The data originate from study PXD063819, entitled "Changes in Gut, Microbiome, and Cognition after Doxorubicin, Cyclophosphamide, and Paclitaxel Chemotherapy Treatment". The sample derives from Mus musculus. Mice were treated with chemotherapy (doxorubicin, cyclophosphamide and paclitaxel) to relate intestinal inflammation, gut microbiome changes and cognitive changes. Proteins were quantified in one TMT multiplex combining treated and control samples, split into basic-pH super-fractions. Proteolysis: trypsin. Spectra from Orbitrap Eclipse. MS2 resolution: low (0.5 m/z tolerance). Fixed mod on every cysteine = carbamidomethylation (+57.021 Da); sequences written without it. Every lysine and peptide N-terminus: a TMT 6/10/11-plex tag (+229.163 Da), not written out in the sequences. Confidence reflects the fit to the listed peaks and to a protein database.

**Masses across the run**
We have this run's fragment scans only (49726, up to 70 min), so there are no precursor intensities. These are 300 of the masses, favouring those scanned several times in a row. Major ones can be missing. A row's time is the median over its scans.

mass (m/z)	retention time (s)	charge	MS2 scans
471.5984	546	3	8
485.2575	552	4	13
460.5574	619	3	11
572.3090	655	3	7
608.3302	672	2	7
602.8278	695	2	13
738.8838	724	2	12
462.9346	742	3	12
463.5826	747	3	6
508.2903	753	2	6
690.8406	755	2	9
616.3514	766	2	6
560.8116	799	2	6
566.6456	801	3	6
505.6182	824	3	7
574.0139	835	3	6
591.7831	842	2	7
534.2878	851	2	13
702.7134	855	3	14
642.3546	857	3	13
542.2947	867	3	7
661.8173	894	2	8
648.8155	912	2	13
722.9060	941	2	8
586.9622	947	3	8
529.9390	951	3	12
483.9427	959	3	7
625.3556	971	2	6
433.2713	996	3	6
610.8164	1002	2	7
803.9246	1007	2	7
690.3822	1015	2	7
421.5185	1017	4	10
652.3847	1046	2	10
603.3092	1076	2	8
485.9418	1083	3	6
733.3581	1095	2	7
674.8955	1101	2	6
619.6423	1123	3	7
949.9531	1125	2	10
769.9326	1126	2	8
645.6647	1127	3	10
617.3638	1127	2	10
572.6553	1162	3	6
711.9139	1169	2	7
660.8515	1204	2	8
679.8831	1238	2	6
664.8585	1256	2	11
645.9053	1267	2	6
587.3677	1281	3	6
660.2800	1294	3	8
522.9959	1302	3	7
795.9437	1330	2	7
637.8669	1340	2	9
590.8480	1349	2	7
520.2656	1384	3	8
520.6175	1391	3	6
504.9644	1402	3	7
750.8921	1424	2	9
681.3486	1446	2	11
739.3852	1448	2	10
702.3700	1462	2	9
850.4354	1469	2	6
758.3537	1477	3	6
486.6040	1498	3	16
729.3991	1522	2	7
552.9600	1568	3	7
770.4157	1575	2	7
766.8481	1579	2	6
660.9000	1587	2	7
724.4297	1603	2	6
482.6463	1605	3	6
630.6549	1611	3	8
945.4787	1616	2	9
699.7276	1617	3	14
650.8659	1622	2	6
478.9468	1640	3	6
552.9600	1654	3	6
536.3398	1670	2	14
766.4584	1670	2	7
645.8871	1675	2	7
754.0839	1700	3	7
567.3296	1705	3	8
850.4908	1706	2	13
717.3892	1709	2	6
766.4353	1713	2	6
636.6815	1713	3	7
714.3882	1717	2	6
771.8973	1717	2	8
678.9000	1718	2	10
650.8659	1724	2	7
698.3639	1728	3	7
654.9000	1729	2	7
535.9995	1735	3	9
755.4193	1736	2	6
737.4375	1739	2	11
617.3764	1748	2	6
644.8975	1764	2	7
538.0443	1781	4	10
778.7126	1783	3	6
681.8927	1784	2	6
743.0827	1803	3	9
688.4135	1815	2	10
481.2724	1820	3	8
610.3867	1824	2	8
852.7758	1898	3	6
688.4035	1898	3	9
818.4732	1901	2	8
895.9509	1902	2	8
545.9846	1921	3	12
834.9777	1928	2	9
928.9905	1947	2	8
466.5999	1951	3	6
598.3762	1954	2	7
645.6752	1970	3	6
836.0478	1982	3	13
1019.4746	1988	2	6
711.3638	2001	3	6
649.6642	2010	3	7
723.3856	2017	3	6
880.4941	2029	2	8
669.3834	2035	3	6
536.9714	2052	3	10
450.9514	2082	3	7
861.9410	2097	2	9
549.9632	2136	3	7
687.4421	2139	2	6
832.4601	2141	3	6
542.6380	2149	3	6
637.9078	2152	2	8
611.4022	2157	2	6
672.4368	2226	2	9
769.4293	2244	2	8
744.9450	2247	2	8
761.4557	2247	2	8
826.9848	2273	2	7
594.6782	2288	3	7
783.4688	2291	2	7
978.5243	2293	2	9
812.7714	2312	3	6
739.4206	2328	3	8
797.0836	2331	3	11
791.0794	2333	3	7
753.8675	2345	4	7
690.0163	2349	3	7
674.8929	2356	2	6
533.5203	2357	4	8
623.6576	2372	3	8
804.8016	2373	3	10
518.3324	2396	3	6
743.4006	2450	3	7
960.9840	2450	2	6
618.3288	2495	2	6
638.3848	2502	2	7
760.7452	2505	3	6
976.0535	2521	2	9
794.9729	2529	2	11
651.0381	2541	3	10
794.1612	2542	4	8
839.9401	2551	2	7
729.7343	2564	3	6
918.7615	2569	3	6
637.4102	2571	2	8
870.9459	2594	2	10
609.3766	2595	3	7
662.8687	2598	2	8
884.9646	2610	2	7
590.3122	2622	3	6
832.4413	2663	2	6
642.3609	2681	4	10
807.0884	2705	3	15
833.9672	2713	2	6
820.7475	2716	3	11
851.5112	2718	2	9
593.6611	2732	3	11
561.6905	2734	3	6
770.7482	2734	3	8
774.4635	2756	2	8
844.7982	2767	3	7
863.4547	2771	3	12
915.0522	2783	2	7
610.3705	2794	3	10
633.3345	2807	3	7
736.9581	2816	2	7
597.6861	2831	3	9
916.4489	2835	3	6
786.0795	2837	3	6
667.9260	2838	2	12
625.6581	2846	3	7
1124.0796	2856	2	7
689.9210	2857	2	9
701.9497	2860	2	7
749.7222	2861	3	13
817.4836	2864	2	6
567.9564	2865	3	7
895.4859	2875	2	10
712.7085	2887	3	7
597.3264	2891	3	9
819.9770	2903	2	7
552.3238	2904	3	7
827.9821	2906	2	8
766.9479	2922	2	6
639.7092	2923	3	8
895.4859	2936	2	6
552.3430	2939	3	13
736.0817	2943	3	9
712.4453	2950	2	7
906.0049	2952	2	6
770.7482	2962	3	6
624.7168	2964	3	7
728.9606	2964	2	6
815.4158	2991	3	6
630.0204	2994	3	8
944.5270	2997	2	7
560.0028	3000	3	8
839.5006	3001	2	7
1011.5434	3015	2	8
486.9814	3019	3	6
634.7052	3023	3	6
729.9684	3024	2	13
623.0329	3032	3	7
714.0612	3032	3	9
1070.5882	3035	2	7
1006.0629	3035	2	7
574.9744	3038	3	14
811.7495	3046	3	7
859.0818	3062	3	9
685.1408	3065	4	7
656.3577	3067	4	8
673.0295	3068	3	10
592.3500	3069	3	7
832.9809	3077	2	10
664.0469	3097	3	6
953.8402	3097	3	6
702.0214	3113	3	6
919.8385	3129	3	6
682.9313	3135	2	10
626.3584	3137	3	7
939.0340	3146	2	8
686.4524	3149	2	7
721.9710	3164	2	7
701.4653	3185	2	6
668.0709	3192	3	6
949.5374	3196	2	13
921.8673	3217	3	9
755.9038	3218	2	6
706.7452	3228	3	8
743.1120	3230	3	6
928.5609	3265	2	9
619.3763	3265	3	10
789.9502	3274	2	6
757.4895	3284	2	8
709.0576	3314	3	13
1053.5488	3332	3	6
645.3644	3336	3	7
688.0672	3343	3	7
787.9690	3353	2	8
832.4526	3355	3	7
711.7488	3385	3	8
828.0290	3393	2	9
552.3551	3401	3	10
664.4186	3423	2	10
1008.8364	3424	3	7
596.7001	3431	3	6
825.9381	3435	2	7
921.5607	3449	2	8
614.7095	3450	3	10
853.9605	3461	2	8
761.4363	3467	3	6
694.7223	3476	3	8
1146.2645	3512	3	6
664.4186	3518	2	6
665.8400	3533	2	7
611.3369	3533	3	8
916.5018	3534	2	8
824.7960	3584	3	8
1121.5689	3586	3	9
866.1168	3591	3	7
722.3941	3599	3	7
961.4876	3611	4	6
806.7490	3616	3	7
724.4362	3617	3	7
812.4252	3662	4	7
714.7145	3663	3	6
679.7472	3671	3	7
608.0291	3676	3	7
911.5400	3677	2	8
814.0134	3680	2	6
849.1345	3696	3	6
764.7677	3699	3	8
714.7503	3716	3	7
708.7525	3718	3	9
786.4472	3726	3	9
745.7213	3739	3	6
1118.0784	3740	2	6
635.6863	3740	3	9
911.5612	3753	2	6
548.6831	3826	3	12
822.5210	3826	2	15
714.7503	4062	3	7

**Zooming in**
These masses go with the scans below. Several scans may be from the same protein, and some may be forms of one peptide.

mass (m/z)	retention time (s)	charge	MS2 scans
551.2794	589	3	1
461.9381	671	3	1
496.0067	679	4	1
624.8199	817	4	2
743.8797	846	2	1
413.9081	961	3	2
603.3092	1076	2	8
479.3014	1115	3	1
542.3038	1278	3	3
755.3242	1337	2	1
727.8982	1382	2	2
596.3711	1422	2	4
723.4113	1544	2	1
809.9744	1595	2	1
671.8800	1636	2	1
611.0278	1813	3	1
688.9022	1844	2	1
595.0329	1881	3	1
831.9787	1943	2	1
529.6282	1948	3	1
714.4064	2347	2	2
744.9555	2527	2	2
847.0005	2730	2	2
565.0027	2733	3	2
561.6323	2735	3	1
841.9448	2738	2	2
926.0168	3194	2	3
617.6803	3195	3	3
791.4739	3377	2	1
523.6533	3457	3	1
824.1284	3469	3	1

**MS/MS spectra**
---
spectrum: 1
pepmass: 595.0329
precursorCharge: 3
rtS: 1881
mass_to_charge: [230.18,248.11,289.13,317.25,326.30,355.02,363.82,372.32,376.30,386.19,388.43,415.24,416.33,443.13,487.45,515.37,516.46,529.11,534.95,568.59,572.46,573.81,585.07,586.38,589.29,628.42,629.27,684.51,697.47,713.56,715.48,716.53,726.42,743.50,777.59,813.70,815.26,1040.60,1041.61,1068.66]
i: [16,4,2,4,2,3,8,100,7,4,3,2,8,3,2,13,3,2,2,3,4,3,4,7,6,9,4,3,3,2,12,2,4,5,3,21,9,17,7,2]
Shortlist:
* SVVISPLDPNRK (99%)
Protein: Tenascin XB (Tnxb, A0A5F8MPH8)
Assigned peaks:
372.32	y4++
1040.60	b8
515.37	b3
715.48	b5
628.42	b4
416.33	b2
376.30	y1
1041.61	b8 13C
743.50	y4
726.42	y4-NH3
629.27	b4 13C
317.25	b1
684.51	y10++
516.46	b3 13C
697.47	b5-H2O
716.53	b5 13C
534.95	y7++
1068.66	y7
487.45	a3

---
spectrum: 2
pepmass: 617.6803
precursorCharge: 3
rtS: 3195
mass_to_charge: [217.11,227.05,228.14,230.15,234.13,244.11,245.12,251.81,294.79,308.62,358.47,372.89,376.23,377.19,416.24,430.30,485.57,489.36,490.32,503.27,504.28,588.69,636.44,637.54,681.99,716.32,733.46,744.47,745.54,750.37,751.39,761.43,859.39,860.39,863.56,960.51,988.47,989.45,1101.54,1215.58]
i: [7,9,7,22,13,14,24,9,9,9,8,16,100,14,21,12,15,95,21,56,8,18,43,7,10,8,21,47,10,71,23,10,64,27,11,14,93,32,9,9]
Shortlist:
* ADSLQDEINFLK (99%)
Protein: Keratin, type II cytoskeletal 7 (Krt7, Q9DCV7) (or a close relative)
Assigned peaks:
376.23	y1
489.36	y2
988.47	b7
750.37	y4
859.39	b6
503.27	b3
744.47	b5
636.44	y3
989.45	b7 13C
860.39	b6 13C
751.39	y4 13C
733.46	y4-NH3
416.24	b2
490.32	y2 13C
372.89	b5++
377.19	y1 13C
430.30	b6++
863.56	y5
745.54	b5 13C
681.99	b10++
1101.54	b8
1215.58	b9
504.28	b3 13C
637.54	y3 13C

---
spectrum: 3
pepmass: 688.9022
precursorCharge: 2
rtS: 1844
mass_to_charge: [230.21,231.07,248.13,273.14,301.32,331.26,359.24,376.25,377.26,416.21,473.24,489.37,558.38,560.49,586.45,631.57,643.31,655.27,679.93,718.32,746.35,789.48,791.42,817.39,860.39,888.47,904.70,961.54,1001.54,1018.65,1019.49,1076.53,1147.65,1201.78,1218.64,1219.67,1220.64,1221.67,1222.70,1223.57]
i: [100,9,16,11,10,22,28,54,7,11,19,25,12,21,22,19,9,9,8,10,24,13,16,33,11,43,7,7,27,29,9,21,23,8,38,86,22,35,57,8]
Shortlist:
* EGGLCAALK (99%)
Protein: MLV-related proviral Env polyprotein (P10404) (or a close relative)
Assigned peaks:
376.25	y1
888.47	b7
817.39	b6
1018.65	y8
359.24	b1
1001.54	b8
489.37	y2
746.35	b5
586.45	b4
331.26	a1
560.49	y3
473.24	b3
631.57	y4
791.42	y5
789.48	a6
558.38	a4
416.21	b2
1019.49	y8 13C
679.93	precursor-H2O++
377.26	y1 13C
904.70	y6
961.54	y7

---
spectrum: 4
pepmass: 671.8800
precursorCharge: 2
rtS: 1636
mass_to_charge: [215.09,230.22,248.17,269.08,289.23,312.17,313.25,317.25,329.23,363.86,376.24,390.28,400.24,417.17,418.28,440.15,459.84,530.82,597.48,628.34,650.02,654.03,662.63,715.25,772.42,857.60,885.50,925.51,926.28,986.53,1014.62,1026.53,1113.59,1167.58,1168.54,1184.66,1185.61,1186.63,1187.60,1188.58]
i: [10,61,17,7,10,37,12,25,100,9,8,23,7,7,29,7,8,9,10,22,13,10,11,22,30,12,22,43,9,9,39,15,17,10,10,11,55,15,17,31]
Shortlist:
* STPISGLEPGR (99%)
Protein: Tenascin XB (Tnxb, A0A5F8MPH8)
Assigned peaks:
329.23	y3
925.51	y9
1014.62	b8
312.17	y3-NH3
772.42	b6
418.28	b2
317.25	b1
390.28	a2
628.34	y6 or b4
715.25	y7
885.50	b7
1026.53	y10
215.09	y2-NH3
289.23	a1
986.53	a8
400.24	b2-H2O
440.15	y4-H2O

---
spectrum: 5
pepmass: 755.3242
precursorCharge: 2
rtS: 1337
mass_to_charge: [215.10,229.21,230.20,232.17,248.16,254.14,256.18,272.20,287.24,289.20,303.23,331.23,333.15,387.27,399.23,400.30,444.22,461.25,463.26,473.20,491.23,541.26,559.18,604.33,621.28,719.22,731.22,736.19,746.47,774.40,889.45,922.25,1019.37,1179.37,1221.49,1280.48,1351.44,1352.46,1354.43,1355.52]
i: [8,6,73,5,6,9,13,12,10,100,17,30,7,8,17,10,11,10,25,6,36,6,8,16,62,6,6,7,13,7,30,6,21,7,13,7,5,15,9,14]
Shortlist:
* TCPWDCGDGGR (99%)
Protein: Tenascin XB (Tnxb, A0A5F8MPH8)
Assigned peaks:
289.20	y3
621.28	y6
491.23	b2
889.45	b5
331.23	b1
463.26	a2
1019.37	y9
303.23	a1
604.33	y6-NH3
1221.49	b8
272.20	y3-NH3
444.22	y5-NH3
461.25	y5
387.27	y4-NH3
215.10	y2-NH3
736.19	y7
1179.37	y10
774.40	b4
922.25	y8
473.20	b2-H2O
719.22	y7-NH3
232.17	y2

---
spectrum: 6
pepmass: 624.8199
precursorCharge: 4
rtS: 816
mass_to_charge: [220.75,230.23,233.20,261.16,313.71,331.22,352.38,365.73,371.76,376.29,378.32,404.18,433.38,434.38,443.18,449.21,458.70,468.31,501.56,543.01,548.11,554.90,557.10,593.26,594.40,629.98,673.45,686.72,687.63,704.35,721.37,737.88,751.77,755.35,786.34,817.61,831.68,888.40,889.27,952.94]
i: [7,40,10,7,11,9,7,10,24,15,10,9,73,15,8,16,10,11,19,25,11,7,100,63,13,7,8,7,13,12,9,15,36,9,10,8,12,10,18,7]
Shortlist:
* THTGEKPYECNQCGK (99%)
Protein: Novel KRAB box and zinc finger, C2H2 type domain containing protein (Gm14295, A2BG91) (or a close relative)
Assigned peaks:
557.10	b6++
433.38	y2
593.26	y3
751.77	b9++
501.56	b9+++
376.29	y1
434.38	y2 13C
594.40	y3 13C
704.35	y4-NH3
831.68	b10++
313.71	b4++
468.31	b2
378.32	b5++
888.40	b11++
331.22	b1
404.18	b7+++
755.35	b5
721.37	y4
686.72	b8++
952.94	b12++

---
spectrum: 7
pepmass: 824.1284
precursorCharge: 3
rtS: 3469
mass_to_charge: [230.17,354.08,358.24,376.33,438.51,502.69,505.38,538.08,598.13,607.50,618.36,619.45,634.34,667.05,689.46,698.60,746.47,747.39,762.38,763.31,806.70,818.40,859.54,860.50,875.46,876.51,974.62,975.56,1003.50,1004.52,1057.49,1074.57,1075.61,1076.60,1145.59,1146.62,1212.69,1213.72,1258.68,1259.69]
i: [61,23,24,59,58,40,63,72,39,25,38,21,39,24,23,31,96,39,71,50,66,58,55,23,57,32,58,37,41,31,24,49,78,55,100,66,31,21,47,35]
Shortlist:
* QFEQLQAAIHTDLGALEK (99%)
Protein: MLV-related proviral Env polyprotein (P10404)
Assigned peaks:
1145.59	b8
746.47	y5
1075.61	y8
762.38	b4
806.70	b12++
1146.62	b8 13C
505.38	y2 or b2
376.33	y1
974.62	y7
818.40	precursor-H2O+++
875.46	b5
859.54	y6
1076.60	y8 13C
1074.57	b7
1258.68	b9
1003.50	b6
634.34	b3
747.39	y5 13C
618.36	y3
975.56	y7 13C
1259.69	b9 13C
876.51	b5 13C
698.60	b10++
1004.52	b6 13C
1212.69	y9
358.24	b1
1057.49	y17++ or b7-NH3
689.46	y4
860.50	y6 13C
1213.72	y9 13C

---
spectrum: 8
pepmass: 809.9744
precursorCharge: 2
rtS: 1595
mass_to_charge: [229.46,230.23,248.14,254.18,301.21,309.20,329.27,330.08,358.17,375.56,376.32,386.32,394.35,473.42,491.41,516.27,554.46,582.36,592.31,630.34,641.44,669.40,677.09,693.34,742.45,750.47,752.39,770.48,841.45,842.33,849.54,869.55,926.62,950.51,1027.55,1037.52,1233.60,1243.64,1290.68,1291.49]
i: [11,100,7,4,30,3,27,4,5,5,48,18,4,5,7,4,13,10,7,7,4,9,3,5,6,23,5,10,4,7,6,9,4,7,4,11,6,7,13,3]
Shortlist:
* VGPVSTVGTTDK (99%)
Protein: Tenascin XB (Tnxb, A0A5F8MPH8)
Assigned peaks:
376.32	y1
301.21	a1
329.27	b1
750.47	y5
386.32	b2
1290.68	y11
554.46	a4
1037.52	y8
770.48	b6
582.36	b4
669.40	b5
869.55	b7
491.41	y2
592.31	y3
950.51	y7
1243.64	b11
849.54	y6
1233.60	y10
742.45	a6
693.34	y4
473.42	y2-H2O
752.39	b6-H2O
841.45	a7
926.62	b8
641.44	a5
1027.55	b9
1291.49	y11 13C

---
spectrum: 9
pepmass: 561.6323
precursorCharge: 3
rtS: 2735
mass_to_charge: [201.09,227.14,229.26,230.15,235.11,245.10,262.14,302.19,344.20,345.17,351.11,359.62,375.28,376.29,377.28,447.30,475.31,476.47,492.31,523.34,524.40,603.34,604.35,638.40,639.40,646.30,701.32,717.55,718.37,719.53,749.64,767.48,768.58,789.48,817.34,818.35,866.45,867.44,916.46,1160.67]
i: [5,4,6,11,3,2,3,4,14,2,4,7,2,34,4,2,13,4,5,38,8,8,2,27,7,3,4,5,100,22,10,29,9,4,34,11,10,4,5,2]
Shortlist:
* NMQDVVEDFK (99%)
Protein: Keratin, type II cytoskeletal 7 (Krt7, Q9DCV7) (or a close relative)
Assigned peaks:
718.37	b4
523.34	y2
376.29	y1
817.34	b5
767.48	y4
638.40	y3
719.53	b4 13C
344.20	b1
475.31	b2
818.35	b5 13C
866.45	y5
768.58	y4 13C
603.34	b3
524.40	y2 13C
639.40	y3 13C
916.46	b6
377.28	y1 13C
701.32	b4-NH3
867.44	y5 13C
302.19	b3++
476.47	b2 13C
262.14	y2++
604.35	b3 13C
1160.67	b8
447.30	a2

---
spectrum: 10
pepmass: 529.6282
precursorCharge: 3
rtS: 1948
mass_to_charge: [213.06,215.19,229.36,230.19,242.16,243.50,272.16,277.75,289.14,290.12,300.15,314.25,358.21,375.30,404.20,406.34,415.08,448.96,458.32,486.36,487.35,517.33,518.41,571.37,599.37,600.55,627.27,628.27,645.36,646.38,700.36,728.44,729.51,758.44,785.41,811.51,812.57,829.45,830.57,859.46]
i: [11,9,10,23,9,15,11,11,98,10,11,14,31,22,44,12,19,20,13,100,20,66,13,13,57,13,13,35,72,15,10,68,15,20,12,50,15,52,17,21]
Shortlist:
* QQLETLQLDGGR (99%)
Protein: Keratin, type II cytoskeletal 7 (Krt7, Q9DCV7) (or a close relative)
Assigned peaks:
486.36	b2
289.14	y3
645.36	y6
728.44	b4
517.33	y5
599.37	b3
829.45	b5
811.51	b5-H2O
404.20	y4
358.21	b1
859.46	y8
758.44	y7
487.35	b2 13C
830.57	b5 13C
729.51	b4 13C
646.38	y6 13C
812.57	b5-H2O 13C
518.41	y5 13C
458.32	a2
571.37	a3
600.55	b3 13C
272.16	y3-NH3

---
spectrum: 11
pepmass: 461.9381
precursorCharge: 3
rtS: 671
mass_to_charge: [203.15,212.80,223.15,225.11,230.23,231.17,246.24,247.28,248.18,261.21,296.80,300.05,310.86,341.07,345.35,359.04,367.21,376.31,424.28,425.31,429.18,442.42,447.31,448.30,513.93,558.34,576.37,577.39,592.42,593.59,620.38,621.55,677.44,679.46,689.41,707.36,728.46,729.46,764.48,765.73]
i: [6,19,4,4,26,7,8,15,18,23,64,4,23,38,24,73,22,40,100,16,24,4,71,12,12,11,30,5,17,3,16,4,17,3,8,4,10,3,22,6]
Shortlist:
* HGPVSTEAK (99%)
Protein: Tenascin XB (Tnxb, A0A5F8MPH8)
Assigned peaks:
424.28	b2
447.31	y2
376.31	y1
576.37	y3
345.35	b5-H2O++
310.86	b4++
261.21	b3++
764.48	y5
367.21	b1
212.80	b2++
677.44	y4
620.38	b4
425.31	b2 13C
448.30	y2 13C
558.34	y3-H2O
689.41	b5-H2O
577.39	y3 13C
621.55	b4 13C
707.36	b5

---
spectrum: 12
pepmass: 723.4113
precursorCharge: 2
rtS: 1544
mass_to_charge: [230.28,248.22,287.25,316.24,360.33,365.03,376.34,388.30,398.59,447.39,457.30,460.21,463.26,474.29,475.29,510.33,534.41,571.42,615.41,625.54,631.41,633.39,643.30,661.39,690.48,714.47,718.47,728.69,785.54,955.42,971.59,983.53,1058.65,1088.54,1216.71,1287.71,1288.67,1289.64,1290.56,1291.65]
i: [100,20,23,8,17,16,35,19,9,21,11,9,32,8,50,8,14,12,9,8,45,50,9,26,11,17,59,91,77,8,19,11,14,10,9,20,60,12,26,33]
Shortlist:
* GTSWGPPASK (99%)
Protein: Tenascin XB (Tnxb, A0A5F8MPH8)
Assigned peaks:
728.69	y5
785.54	y6
718.47	b5
475.29	b3
633.39	a4
631.41	y4
376.34	y1
463.26	y2
661.39	b4
287.25	b1
447.39	a3
388.30	b2
971.59	y7
360.33	a2
714.47	precursor-H2O++
365.03	y5++
1058.65	y8
534.41	y3
571.42	y9-H2O++
457.30	b3-H2O
983.53	b8
643.30	b4-H2O
955.42	a8

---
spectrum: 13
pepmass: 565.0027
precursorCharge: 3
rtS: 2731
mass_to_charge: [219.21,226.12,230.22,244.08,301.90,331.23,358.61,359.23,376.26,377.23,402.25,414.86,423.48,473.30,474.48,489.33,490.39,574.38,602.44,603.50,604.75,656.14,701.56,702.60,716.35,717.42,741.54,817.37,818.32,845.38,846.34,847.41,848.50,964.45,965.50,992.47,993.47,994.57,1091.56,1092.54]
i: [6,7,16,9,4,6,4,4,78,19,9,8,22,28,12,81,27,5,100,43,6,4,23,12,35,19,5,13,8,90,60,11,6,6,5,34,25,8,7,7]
Shortlist:
* TAAENEFVLLK (99%)
Protein: Keratin, type II cytoskeletal 7 (Krt7, Q9DCV7) (or a close relative)
Assigned peaks:
602.44	y3
845.38	b6
489.33	y2
376.26	y1
846.34	b6 13C
603.50	y3 13C
716.35	b5
992.47	b7
473.30	b3
490.39	y2 13C
993.47	b7 13C
701.56	y4
423.48	b6++
717.42	b5 13C
377.23	y1 13C
817.37	a6
702.60	y4 13C
474.48	b3 13C
402.25	b2
331.23	b1
574.38	a4
358.61	b5++

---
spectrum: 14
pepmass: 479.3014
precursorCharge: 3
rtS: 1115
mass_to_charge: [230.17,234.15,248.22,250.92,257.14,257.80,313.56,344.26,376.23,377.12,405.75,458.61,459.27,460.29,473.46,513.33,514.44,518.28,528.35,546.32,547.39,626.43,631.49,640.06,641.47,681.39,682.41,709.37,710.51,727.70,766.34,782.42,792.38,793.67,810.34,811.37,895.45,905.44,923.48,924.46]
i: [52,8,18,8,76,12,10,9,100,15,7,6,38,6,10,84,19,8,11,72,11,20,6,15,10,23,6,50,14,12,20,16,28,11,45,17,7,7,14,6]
Shortlist:
* SSHLRIHK (95%)
Protein: Novel KRAB box and zinc finger, C2H2 type domain containing protein (Gm14295, A2BG91)
Assigned peaks:
376.23	y1
513.33	y2
257.14	y2++
810.34	b5
792.38	b5-H2O
626.43	y3
514.44	y2 13C
811.37	b5 13C
782.42	y4
377.12	y1 13C
923.48	b6
473.46	precursor-H2O+++
895.45	y5
405.75	b5++
905.44	b6-H2O
924.46	b6 13C

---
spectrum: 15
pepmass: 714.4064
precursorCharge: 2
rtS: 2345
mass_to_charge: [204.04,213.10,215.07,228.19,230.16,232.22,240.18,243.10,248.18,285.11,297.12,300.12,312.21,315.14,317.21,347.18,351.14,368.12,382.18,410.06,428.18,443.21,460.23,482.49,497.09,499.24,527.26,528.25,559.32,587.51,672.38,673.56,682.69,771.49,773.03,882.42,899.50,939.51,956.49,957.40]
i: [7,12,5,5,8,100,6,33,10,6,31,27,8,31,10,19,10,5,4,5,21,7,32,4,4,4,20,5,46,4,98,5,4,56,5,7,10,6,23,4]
Shortlist:
* EVTIEGLQPGR (85%)
Protein: Tenascin XB (Tnxb, A0A5F8MPH8)
Assigned peaks:
232.22	y2
672.38	b4
559.32	b3
312.21	y3-NH3
215.07	y2-NH3
673.56	b4 13C

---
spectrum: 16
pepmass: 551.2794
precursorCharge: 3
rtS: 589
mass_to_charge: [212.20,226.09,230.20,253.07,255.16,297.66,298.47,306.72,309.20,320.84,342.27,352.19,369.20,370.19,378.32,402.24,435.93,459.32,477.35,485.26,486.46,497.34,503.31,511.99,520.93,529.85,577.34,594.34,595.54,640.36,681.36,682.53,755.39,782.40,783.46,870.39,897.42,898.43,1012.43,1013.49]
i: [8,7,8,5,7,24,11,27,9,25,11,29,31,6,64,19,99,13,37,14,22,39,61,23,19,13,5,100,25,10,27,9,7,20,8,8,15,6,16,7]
Shortlist:
* TATHDDTSPGAPPR (99%)
Protein: Tenascin XB (Tnxb, A0A5F8MPH8)
Assigned peaks:
594.34	y6
435.93	b6++
378.32	b5++
503.31	b3
497.34	y5
477.35	b7-H2O++
369.20	y3
352.19	y3-NH3
681.36	y7
595.54	y6 13C
320.84	b4++
297.66	y6++
486.46	b7++
782.40	y8
520.93	b8-H2O++
402.24	b2
1012.43	y10
897.42	y9
485.26	b3-H2O
529.85	b8++
640.36	b4
682.53	y7 13C
870.39	b6
783.46	y8 13C
755.39	b5
255.16	y2-NH3
1013.49	y10 13C
898.43	y9 13C
370.19	y3 13C
577.34	y6-NH3

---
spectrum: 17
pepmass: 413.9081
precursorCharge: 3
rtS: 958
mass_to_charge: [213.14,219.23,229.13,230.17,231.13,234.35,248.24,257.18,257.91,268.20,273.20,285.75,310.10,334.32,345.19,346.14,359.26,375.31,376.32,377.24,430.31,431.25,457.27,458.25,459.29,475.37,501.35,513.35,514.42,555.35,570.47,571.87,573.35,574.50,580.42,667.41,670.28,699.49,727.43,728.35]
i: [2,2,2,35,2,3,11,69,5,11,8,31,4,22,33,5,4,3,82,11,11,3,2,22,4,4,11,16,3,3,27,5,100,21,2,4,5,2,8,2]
Shortlist:
* DLDPGHK (99%)
Protein: Tenascin XB (Tnxb, A0A5F8MPH8)
Assigned peaks:
573.35	b3
376.32	y1
257.18	y2++
345.19	b1
285.75	y3++
570.47	y3
334.32	y4++
458.25	b2
574.50	b3 13C
513.35	y2
430.31	a2
377.24	y1 13C
727.43	b5
670.28	b4
359.26	y1-NH3
459.29	b2 13C
667.41	y4
514.42	y2 13C
555.35	b3-H2O
728.35	b5 13C

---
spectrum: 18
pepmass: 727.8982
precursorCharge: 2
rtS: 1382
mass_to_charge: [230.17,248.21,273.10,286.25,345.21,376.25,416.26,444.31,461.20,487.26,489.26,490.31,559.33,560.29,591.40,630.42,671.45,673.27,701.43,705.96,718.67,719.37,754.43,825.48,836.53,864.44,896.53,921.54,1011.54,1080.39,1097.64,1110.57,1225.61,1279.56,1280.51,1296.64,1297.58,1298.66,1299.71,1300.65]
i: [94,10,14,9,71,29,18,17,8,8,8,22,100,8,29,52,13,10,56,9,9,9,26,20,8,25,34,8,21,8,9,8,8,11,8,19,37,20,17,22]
Shortlist:
* DVDAAYTNK (99%)
Protein: Keratin, type II cytoskeletal 7 (Krt7, Q9DCV7) (or a close relative)
Assigned peaks:
559.33	b3
345.21	b1
701.43	b5
630.42	b4
896.53	y6
591.40	y3
376.25	y1
754.43	y4
864.44	b6
490.31	y2
1011.54	y7
825.48	y5
416.26	a2
444.31	b2
1110.57	y8
560.29	b3 13C

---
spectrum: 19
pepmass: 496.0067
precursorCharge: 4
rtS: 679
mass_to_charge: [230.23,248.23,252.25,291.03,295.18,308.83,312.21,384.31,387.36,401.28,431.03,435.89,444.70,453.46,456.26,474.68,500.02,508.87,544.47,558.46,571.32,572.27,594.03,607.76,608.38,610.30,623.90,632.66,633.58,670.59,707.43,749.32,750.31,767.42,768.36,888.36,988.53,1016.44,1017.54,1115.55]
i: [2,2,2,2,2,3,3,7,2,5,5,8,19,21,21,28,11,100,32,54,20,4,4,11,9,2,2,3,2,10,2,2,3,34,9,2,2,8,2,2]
Shortlist:
* DRDGQSQVVPVDGSHR (99%)
Protein: Tenascin XB (Tnxb, A0A5F8MPH8)
Assigned peaks:
508.87	b7++
558.46	b8++
767.42	y7
474.68	y9-NH3++ or y9-H2O++
456.26	y4
571.32	y5
444.70	b6++
607.76	b9++
500.02	b7-H2O++
768.36	y7 13C
1016.44	b7
384.31	y7++
401.28	b5++
572.27	y5 13C
312.21	y2
750.31	y7-NH3
308.83	b3++
295.18	y2-NH3
988.53	a7
749.32	y7-H2O
1017.54	b7 13C
1115.55	b8

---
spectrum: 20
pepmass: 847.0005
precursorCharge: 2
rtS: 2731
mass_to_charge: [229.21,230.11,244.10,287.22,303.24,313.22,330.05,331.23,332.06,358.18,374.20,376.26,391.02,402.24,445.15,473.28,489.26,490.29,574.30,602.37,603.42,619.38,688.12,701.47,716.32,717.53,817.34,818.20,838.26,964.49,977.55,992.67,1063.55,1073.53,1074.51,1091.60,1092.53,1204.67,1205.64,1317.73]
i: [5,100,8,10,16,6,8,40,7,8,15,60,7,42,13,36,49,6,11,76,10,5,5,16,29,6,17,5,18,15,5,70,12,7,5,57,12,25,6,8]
The same neutral mass as scan 13, in a different charge state and at about the same time. Recurring here: that scan's b1, b2, b3, b5, b7, y1, y2 and y4.
Shortlist:
* TAAENEFVLLK (99%)
Protein: Keratin, type II cytoskeletal 7 (Krt7, Q9DCV7) (or a close relative)
Assigned peaks:
602.37	b4 or y3
992.67	b7
376.26	y1
1091.60	y7
489.26	y2
402.24	b2
331.23	b1
473.28	b3
716.32	b5
1204.67	b9
838.26	precursor-H2O++
817.34	a6
701.47	y4
303.24	a1
964.49	a7
374.20	a2
445.15	a3
1063.55	a8
1092.53	y7 13C
574.30	a4
358.18	y1-H2O
1317.73	b10
1073.53	b8-H2O
1205.64	b9 13C
490.29	y2 13C
977.55	y6

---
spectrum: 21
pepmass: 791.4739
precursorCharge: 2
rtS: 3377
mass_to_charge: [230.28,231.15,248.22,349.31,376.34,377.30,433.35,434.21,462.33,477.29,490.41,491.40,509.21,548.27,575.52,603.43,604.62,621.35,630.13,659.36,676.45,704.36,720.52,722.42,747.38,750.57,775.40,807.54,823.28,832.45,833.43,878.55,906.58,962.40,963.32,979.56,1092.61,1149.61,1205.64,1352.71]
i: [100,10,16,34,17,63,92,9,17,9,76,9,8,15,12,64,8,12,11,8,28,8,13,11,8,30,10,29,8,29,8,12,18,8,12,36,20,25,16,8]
Shortlist:
* FLLFGVQDGK (99%)
Protein: Tenascin XB (Tnxb, A0A5F8MPH8)
Assigned peaks:
433.35	y2
490.41	b2 or y7++
603.43	b3
377.30	b1
979.56	y7
349.31	a1
750.57	b4
832.45	y6
807.54	b5
676.45	y4
1149.61	b8
1092.61	y8
906.58	b6
376.34	y1
462.33	a2
1205.64	y9
548.27	y3
878.55	a6
575.52	a3
722.42	a4
775.40	y5
434.21	y2 13C
962.40	y7-NH3
659.36	y4-NH3
604.62	b3 13C
833.43	y6 13C

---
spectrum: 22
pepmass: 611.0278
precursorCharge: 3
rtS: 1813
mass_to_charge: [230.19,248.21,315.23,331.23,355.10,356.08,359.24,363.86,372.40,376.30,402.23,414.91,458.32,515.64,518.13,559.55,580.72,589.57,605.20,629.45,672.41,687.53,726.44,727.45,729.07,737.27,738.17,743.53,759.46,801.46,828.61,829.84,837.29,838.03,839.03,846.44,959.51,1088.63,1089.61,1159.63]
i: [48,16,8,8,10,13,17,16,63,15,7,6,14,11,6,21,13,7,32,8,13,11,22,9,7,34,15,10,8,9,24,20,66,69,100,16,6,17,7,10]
Shortlist:
* EVTISSLEPNRK (99%)
Protein: Tenascin XB (Tnxb, A0A5F8MPH8)
Assigned peaks:
372.40	y4++
737.27	y11++
605.20	precursor-H2O+++
726.44	y4-NH3
359.24	b1
1088.63	b8
846.44	b6
376.30	y1
458.32	b2
672.41	b4
580.72	y8++
687.53	y10++
743.53	y4
1159.63	y8
727.45	y4-NH3 13C
759.46	b5
629.45	y3-NH3
331.23	a1
1089.61	b8 13C
414.91	b6-H2O++
959.51	b7

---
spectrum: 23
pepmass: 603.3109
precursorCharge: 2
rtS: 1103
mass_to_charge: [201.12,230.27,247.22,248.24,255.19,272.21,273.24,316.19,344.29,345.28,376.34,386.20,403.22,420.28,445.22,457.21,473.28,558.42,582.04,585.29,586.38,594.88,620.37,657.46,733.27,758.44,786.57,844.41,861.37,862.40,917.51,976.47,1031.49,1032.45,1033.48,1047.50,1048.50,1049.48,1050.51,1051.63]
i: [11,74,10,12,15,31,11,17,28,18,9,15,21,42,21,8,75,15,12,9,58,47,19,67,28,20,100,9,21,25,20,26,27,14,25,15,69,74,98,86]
Shortlist:
* NEIAEMNR (99%)
Protein: Keratin, type II cytoskeletal 7 (Krt7, Q9DCV7) (or a close relative)
Assigned peaks:
786.57	b5
473.28	b2
657.46	b4
586.38	b3
420.28	y3
272.21	y2-NH3
344.29	b1
733.27	y6
1031.49	b7
862.40	y7
445.22	a2
403.22	y3-NH3
917.51	b6
758.44	a5
620.37	y5
316.19	a1
558.42	a3
1032.45	b7 13C
844.41	y7-H2O

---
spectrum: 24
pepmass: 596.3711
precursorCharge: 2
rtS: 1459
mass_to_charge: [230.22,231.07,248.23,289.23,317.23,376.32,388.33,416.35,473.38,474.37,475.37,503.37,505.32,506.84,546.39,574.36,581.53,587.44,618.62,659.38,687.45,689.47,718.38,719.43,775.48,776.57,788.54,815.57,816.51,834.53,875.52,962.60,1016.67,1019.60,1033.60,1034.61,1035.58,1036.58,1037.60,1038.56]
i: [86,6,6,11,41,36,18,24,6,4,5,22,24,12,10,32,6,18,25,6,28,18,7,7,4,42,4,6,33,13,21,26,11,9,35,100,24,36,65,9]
Shortlist:
* SVSALEK (99%)
Protein: MLV-related proviral Env polyprotein (P10404)
Assigned peaks:
776.57	y5
317.23	b1
376.32	y1
816.51	b6
574.36	b4
687.45	b5
618.62	y3
416.35	b2
505.32	y2
503.37	b3
875.52	y6
388.33	a2
587.44	precursor-H2O++
689.47	y4
289.23	a1
546.39	a4
659.38	a5
475.37	a3
788.54	a6

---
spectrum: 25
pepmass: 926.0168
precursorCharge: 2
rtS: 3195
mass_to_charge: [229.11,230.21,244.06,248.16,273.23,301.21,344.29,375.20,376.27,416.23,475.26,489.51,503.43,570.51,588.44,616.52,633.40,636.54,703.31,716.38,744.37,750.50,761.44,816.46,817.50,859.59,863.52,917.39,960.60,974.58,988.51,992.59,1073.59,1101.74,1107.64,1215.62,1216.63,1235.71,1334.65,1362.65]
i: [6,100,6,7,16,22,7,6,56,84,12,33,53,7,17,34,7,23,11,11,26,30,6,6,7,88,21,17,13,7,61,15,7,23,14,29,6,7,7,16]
The same neutral mass as scan 2, at another charge and at about the same time. The peaks in common include that scan's b7, b8, b9, y1, y2, y3, y4 and y5.
Shortlist:
* ADSLQDEINFLK (99%)
Protein: Keratin, type II cytoskeletal 7 (Krt7, Q9DCV7) (or a close relative)
Assigned peaks:
859.59	b6
416.23	b2
988.51	b7
376.27	y1
503.43	b3
616.52	b4
489.51	y2
750.50	y4
1215.62	b9
744.37	b5
636.54	y3
1101.74	b8
301.21	b1
863.52	y5
588.44	a4
1362.65	b10
273.23	a1
992.59	y6
1107.64	y7
475.26	a3
716.38	a5
1235.71	y8
1334.65	a10
974.58	y6-H2O
1073.59	a8
1216.63	b9 13C

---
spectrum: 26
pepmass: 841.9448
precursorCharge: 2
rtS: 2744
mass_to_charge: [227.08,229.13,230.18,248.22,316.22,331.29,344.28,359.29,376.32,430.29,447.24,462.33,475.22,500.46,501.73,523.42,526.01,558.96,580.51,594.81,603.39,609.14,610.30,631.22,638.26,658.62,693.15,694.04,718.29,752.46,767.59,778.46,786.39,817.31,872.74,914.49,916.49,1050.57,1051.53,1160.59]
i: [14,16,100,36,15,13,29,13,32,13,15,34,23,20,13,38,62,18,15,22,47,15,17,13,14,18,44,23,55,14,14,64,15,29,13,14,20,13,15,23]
Same neutral mass as scan 9, at another charge and at about the same time. Recurring here: scan 9's b3, b4, b5, b6, b8, y1, y2 and y4.
Shortlist:
* NMQDVVEDFK (99%)
Protein: Keratin, type II cytoskeletal 7 (Krt7, Q9DCV7) (or a close relative)
Assigned peaks:
718.29	b4
603.39	b3
523.42	y2
376.32	y1
344.28	b1
817.31	b5
1160.59	b8
475.22	b2
916.49	b6
316.22	a1
447.24	a2
767.59	y4
359.29	y1-NH3

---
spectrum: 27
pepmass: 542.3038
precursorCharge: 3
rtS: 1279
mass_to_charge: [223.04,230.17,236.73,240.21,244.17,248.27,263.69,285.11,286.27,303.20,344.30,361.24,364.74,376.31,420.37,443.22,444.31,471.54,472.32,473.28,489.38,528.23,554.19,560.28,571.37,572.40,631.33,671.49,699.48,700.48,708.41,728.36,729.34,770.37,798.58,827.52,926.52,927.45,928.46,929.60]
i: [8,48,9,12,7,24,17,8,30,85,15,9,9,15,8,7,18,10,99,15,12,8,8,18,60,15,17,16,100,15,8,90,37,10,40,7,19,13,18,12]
Shortlist:
* GGQVQVVPAAADQR (99%)
Protein: Tenascin XB (Tnxb, A0A5F8MPH8)
Assigned peaks:
699.48	b5
472.32	b3
728.36	y7
303.20	y2
571.37	b4
798.58	b6
729.34	y7 13C
286.27	b4++ or y2-NH3
926.52	y9
560.28	y5
444.31	a3
631.33	y6
473.28	b3 13C
344.30	b2
572.40	b4 13C
700.48	b5 13C
927.45	y9 13C
364.74	y7++
528.23	y10++
285.11	y2-H2O
554.19	b4-NH3
827.52	y8

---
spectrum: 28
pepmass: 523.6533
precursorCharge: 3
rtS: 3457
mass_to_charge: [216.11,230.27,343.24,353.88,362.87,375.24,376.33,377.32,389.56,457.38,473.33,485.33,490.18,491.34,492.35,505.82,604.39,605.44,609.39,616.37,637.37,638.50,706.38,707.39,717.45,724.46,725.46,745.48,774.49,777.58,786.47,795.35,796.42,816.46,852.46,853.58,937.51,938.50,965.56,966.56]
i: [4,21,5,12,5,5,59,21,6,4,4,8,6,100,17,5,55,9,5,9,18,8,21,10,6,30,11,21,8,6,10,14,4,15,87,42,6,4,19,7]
Shortlist:
* FFLSAGLIDK (99%)
Protein: Transmembrane protein 43 (Tmem43, Q9DBS1)
Assigned peaks:
491.34	y2
852.46	b6
376.33	y1
604.39	y3
853.58	b6 13C
724.46	b4
706.38	b4-H2O
965.56	b7
637.37	b3
492.35	y2 13C
795.35	b5
725.46	b4 13C
707.39	b4-H2O 13C
605.44	y3 13C
774.49	y5
638.50	b3 13C
966.56	b7 13C
717.45	y4
609.39	a3
796.42	b5 13C
473.33	y2-H2O

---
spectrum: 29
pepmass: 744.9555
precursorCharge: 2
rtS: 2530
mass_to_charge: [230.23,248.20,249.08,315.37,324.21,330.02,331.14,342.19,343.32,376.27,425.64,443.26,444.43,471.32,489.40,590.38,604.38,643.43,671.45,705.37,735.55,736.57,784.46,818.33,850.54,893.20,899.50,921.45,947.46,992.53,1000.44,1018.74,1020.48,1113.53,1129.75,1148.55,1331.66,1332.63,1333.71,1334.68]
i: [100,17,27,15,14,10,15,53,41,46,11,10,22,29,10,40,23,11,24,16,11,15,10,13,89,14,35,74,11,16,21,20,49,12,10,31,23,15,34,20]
Shortlist:
* LQAEIDTLK (99%)
Protein: Keratin, type II cytoskeletal 7 (Krt7, Q9DCV7) (or a close relative)
Assigned peaks:
376.27	y1
590.38	y3
899.50	b6
471.32	b2
671.45	b4
1000.44	b7
1018.74	y7
705.37	y4
315.37	a1
818.33	y5
1113.53	b8
643.43	a4
947.46	y6
784.46	b5
489.40	y2
443.26	a2

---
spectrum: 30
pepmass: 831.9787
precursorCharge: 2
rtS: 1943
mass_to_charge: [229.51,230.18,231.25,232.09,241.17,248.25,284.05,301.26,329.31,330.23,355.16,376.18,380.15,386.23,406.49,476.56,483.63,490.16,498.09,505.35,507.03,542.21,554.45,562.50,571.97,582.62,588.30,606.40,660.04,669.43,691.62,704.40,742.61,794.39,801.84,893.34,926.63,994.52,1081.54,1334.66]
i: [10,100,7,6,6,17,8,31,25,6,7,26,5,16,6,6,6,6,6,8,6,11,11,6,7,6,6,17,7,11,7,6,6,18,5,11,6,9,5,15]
Shortlist:
* VGPVSTVGMTEK (99%)
Protein: Tenascin XB (Tnxb, A0A5F8MPH8)
Assigned peaks:
301.26	a1
376.18	y1
329.31	b1
794.39	y5
606.40	y3
386.23	b2
1334.66	y11
669.43	b5
893.34	y6
554.45	a4
994.52	y7
505.35	y2
926.63	b8
498.09	y7++
588.30	y3-H2O
1081.54	y8

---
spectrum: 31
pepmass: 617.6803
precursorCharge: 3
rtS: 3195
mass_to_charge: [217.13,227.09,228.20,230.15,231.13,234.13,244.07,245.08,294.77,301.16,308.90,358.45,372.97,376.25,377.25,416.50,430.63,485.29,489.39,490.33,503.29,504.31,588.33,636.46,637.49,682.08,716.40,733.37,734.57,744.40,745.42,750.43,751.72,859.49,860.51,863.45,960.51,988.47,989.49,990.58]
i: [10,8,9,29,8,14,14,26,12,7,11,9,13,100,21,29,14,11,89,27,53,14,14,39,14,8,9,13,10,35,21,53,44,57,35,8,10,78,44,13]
The same precursor as scan 2 and at about the same time. Shared peaks include scan 2's b6++, b7, b10++, y1, y2, y3, y4 and y5.
Shortlist:
* ADSLQDEINFLK (99%)
Protein: Keratin, type II cytoskeletal 7 (Krt7, Q9DCV7) (or a close relative)
Assigned peaks:
376.25	y1
489.39	y2
988.47	b7
859.49	b6
503.29	b3
750.43	y4
989.49	b7 13C
636.46	y3
860.51	b6 13C
744.40	b5
490.33	y2 13C
377.25	y1 13C
745.42	b5 13C
637.49	y3 13C
588.33	a4
430.63	b6++
504.31	b3 13C
372.97	b5++
485.29	b3-H2O
308.90	b4++
716.40	a5
863.45	y5
682.08	b10++
301.16	b1

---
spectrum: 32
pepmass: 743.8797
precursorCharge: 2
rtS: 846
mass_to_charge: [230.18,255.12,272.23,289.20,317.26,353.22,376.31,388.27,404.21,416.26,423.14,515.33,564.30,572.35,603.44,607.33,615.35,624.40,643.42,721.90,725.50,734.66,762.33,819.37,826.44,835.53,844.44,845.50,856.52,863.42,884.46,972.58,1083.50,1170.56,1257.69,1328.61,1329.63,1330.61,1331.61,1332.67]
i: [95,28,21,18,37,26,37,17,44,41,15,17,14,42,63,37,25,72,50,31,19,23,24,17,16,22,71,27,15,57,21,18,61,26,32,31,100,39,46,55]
Shortlist:
* SSPCTTPPSAPR (99%)
Protein: Ephrin type-B receptor 4 (Ephb4, P54761)
Assigned peaks:
624.40	y6
1083.50	y10
863.42	b6
404.21	b2
607.33	y6-NH3
376.31	a2
317.26	b1
255.12	y2-NH3
1170.56	y11
762.33	b5
734.66	precursor-H2O++
272.23	y2
725.50	y7
289.20	a1
826.44	y8

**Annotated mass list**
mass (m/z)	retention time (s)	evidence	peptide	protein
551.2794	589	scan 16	TATHDDTSPGAPPR	Tnxb
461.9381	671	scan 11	HGPVSTEAK	Tnxb
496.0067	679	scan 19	DRDGQSQVVPVDGSHR	Tnxb
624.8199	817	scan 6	THTGEKPYECNQCGK	Novel KRAB box and zinc finger, C2H2 type domain containing protein (A2BG91) (or a close relative)
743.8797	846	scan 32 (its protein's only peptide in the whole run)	SSPCTTPPSAPR	Ephb4 (rests on one peptide)
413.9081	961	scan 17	DLDPGHK	Tnxb
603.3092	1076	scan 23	NEIAEMNR	Krt7 (or a close relative)
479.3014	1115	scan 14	SSHLRIHK	Novel KRAB box and zinc finger, C2H2 type domain containing protein (A2BG91)
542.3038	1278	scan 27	GGQVQVVPAAADQR	Tnxb
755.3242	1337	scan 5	TCPWDCGDGGR	Tnxb
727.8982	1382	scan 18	DVDAAYTNK	Krt7 (or a close relative)
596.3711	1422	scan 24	SVSALEK	MLV-related proviral Env polyprotein (P10404)
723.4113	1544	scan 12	GTSWGPPASK	Tnxb
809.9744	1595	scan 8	VGPVSTVGTTDK	Tnxb
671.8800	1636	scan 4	STPISGLEPGR	Tnxb
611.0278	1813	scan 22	EVTISSLEPNRK	Tnxb
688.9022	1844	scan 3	EGGLCAALK	MLV-related proviral Env polyprotein (P10404) (or a close relative)
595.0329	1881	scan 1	SVVISPLDPNRK	Tnxb
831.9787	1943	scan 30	VGPVSTVGMTEK	Tnxb
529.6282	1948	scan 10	QQLETLQLDGGR	Krt7 (or a close relative)
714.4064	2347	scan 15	EVTIEGLQPGR	Tnxb
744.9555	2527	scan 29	LQAEIDTLK	Krt7 (or a close relative)
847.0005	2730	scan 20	TAAENEFVLLK	Krt7 (or a close relative)
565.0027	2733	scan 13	TAAENEFVLLK	Krt7 (or a close relative)
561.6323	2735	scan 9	NMQDVVEDFK	Krt7 (or a close relative)
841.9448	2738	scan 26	NMQDVVEDFK	Krt7 (or a close relative)
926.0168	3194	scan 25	ADSLQDEINFLK	Krt7 (or a close relative)
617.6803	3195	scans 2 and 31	ADSLQDEINFLK	Krt7 (or a close relative)
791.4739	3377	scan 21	FLLFGVQDGK	Tnxb
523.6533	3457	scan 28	FFLSAGLIDK	Tmem43
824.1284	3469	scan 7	QFEQLQAAIHTDLGALEK	MLV-related proviral Env polyprotein (P10404)

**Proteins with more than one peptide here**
- Scans 1, 4, 5, 8, 11, 12, 15, 16, 17, 19, 21, 22, 27 and 30: 14 peptides of Tenascin XB (Tnxb, A0A5F8MPH8). These scans cover residues 328-338, 812-821, 1342-1352, 1439-1450, 1760-1766, 1780-1791, 1966-1975, 1986-1999, 2129-2144, 3144-3155, 3455-3463, 3509-3534 and 3617-3627 of its 4356 residues.
- Scans 2, 9, 10, 13, 18, 20, 23, 25, 26, 29 and 31: 7 peptides of Keratin, type II cytoskeletal 7 (Krt7, Q9DCV7). These scans cover residues 144-155, 162-171, 182-192, 194-202, 209-220, 300-307 and 312-320 of its 457 residues. 1 of the peptides could also come from a close relative.
- Scans 3, 7 and 24: 3 peptides of MLV-related proviral Env polyprotein (P10404). These scans cover residues 475-499 and 522-530 of its 641 residues. 1 of the peptides could also come from a close relative.
- Scans 6 and 14: 2 peptides of Novel KRAB box and zinc finger, C2H2 type domain containing protein (Gm14295, A2BG91). These scans cover residues 180-194 and 367-374 of its 834 residues. 1 of the peptides could also come from a close relative.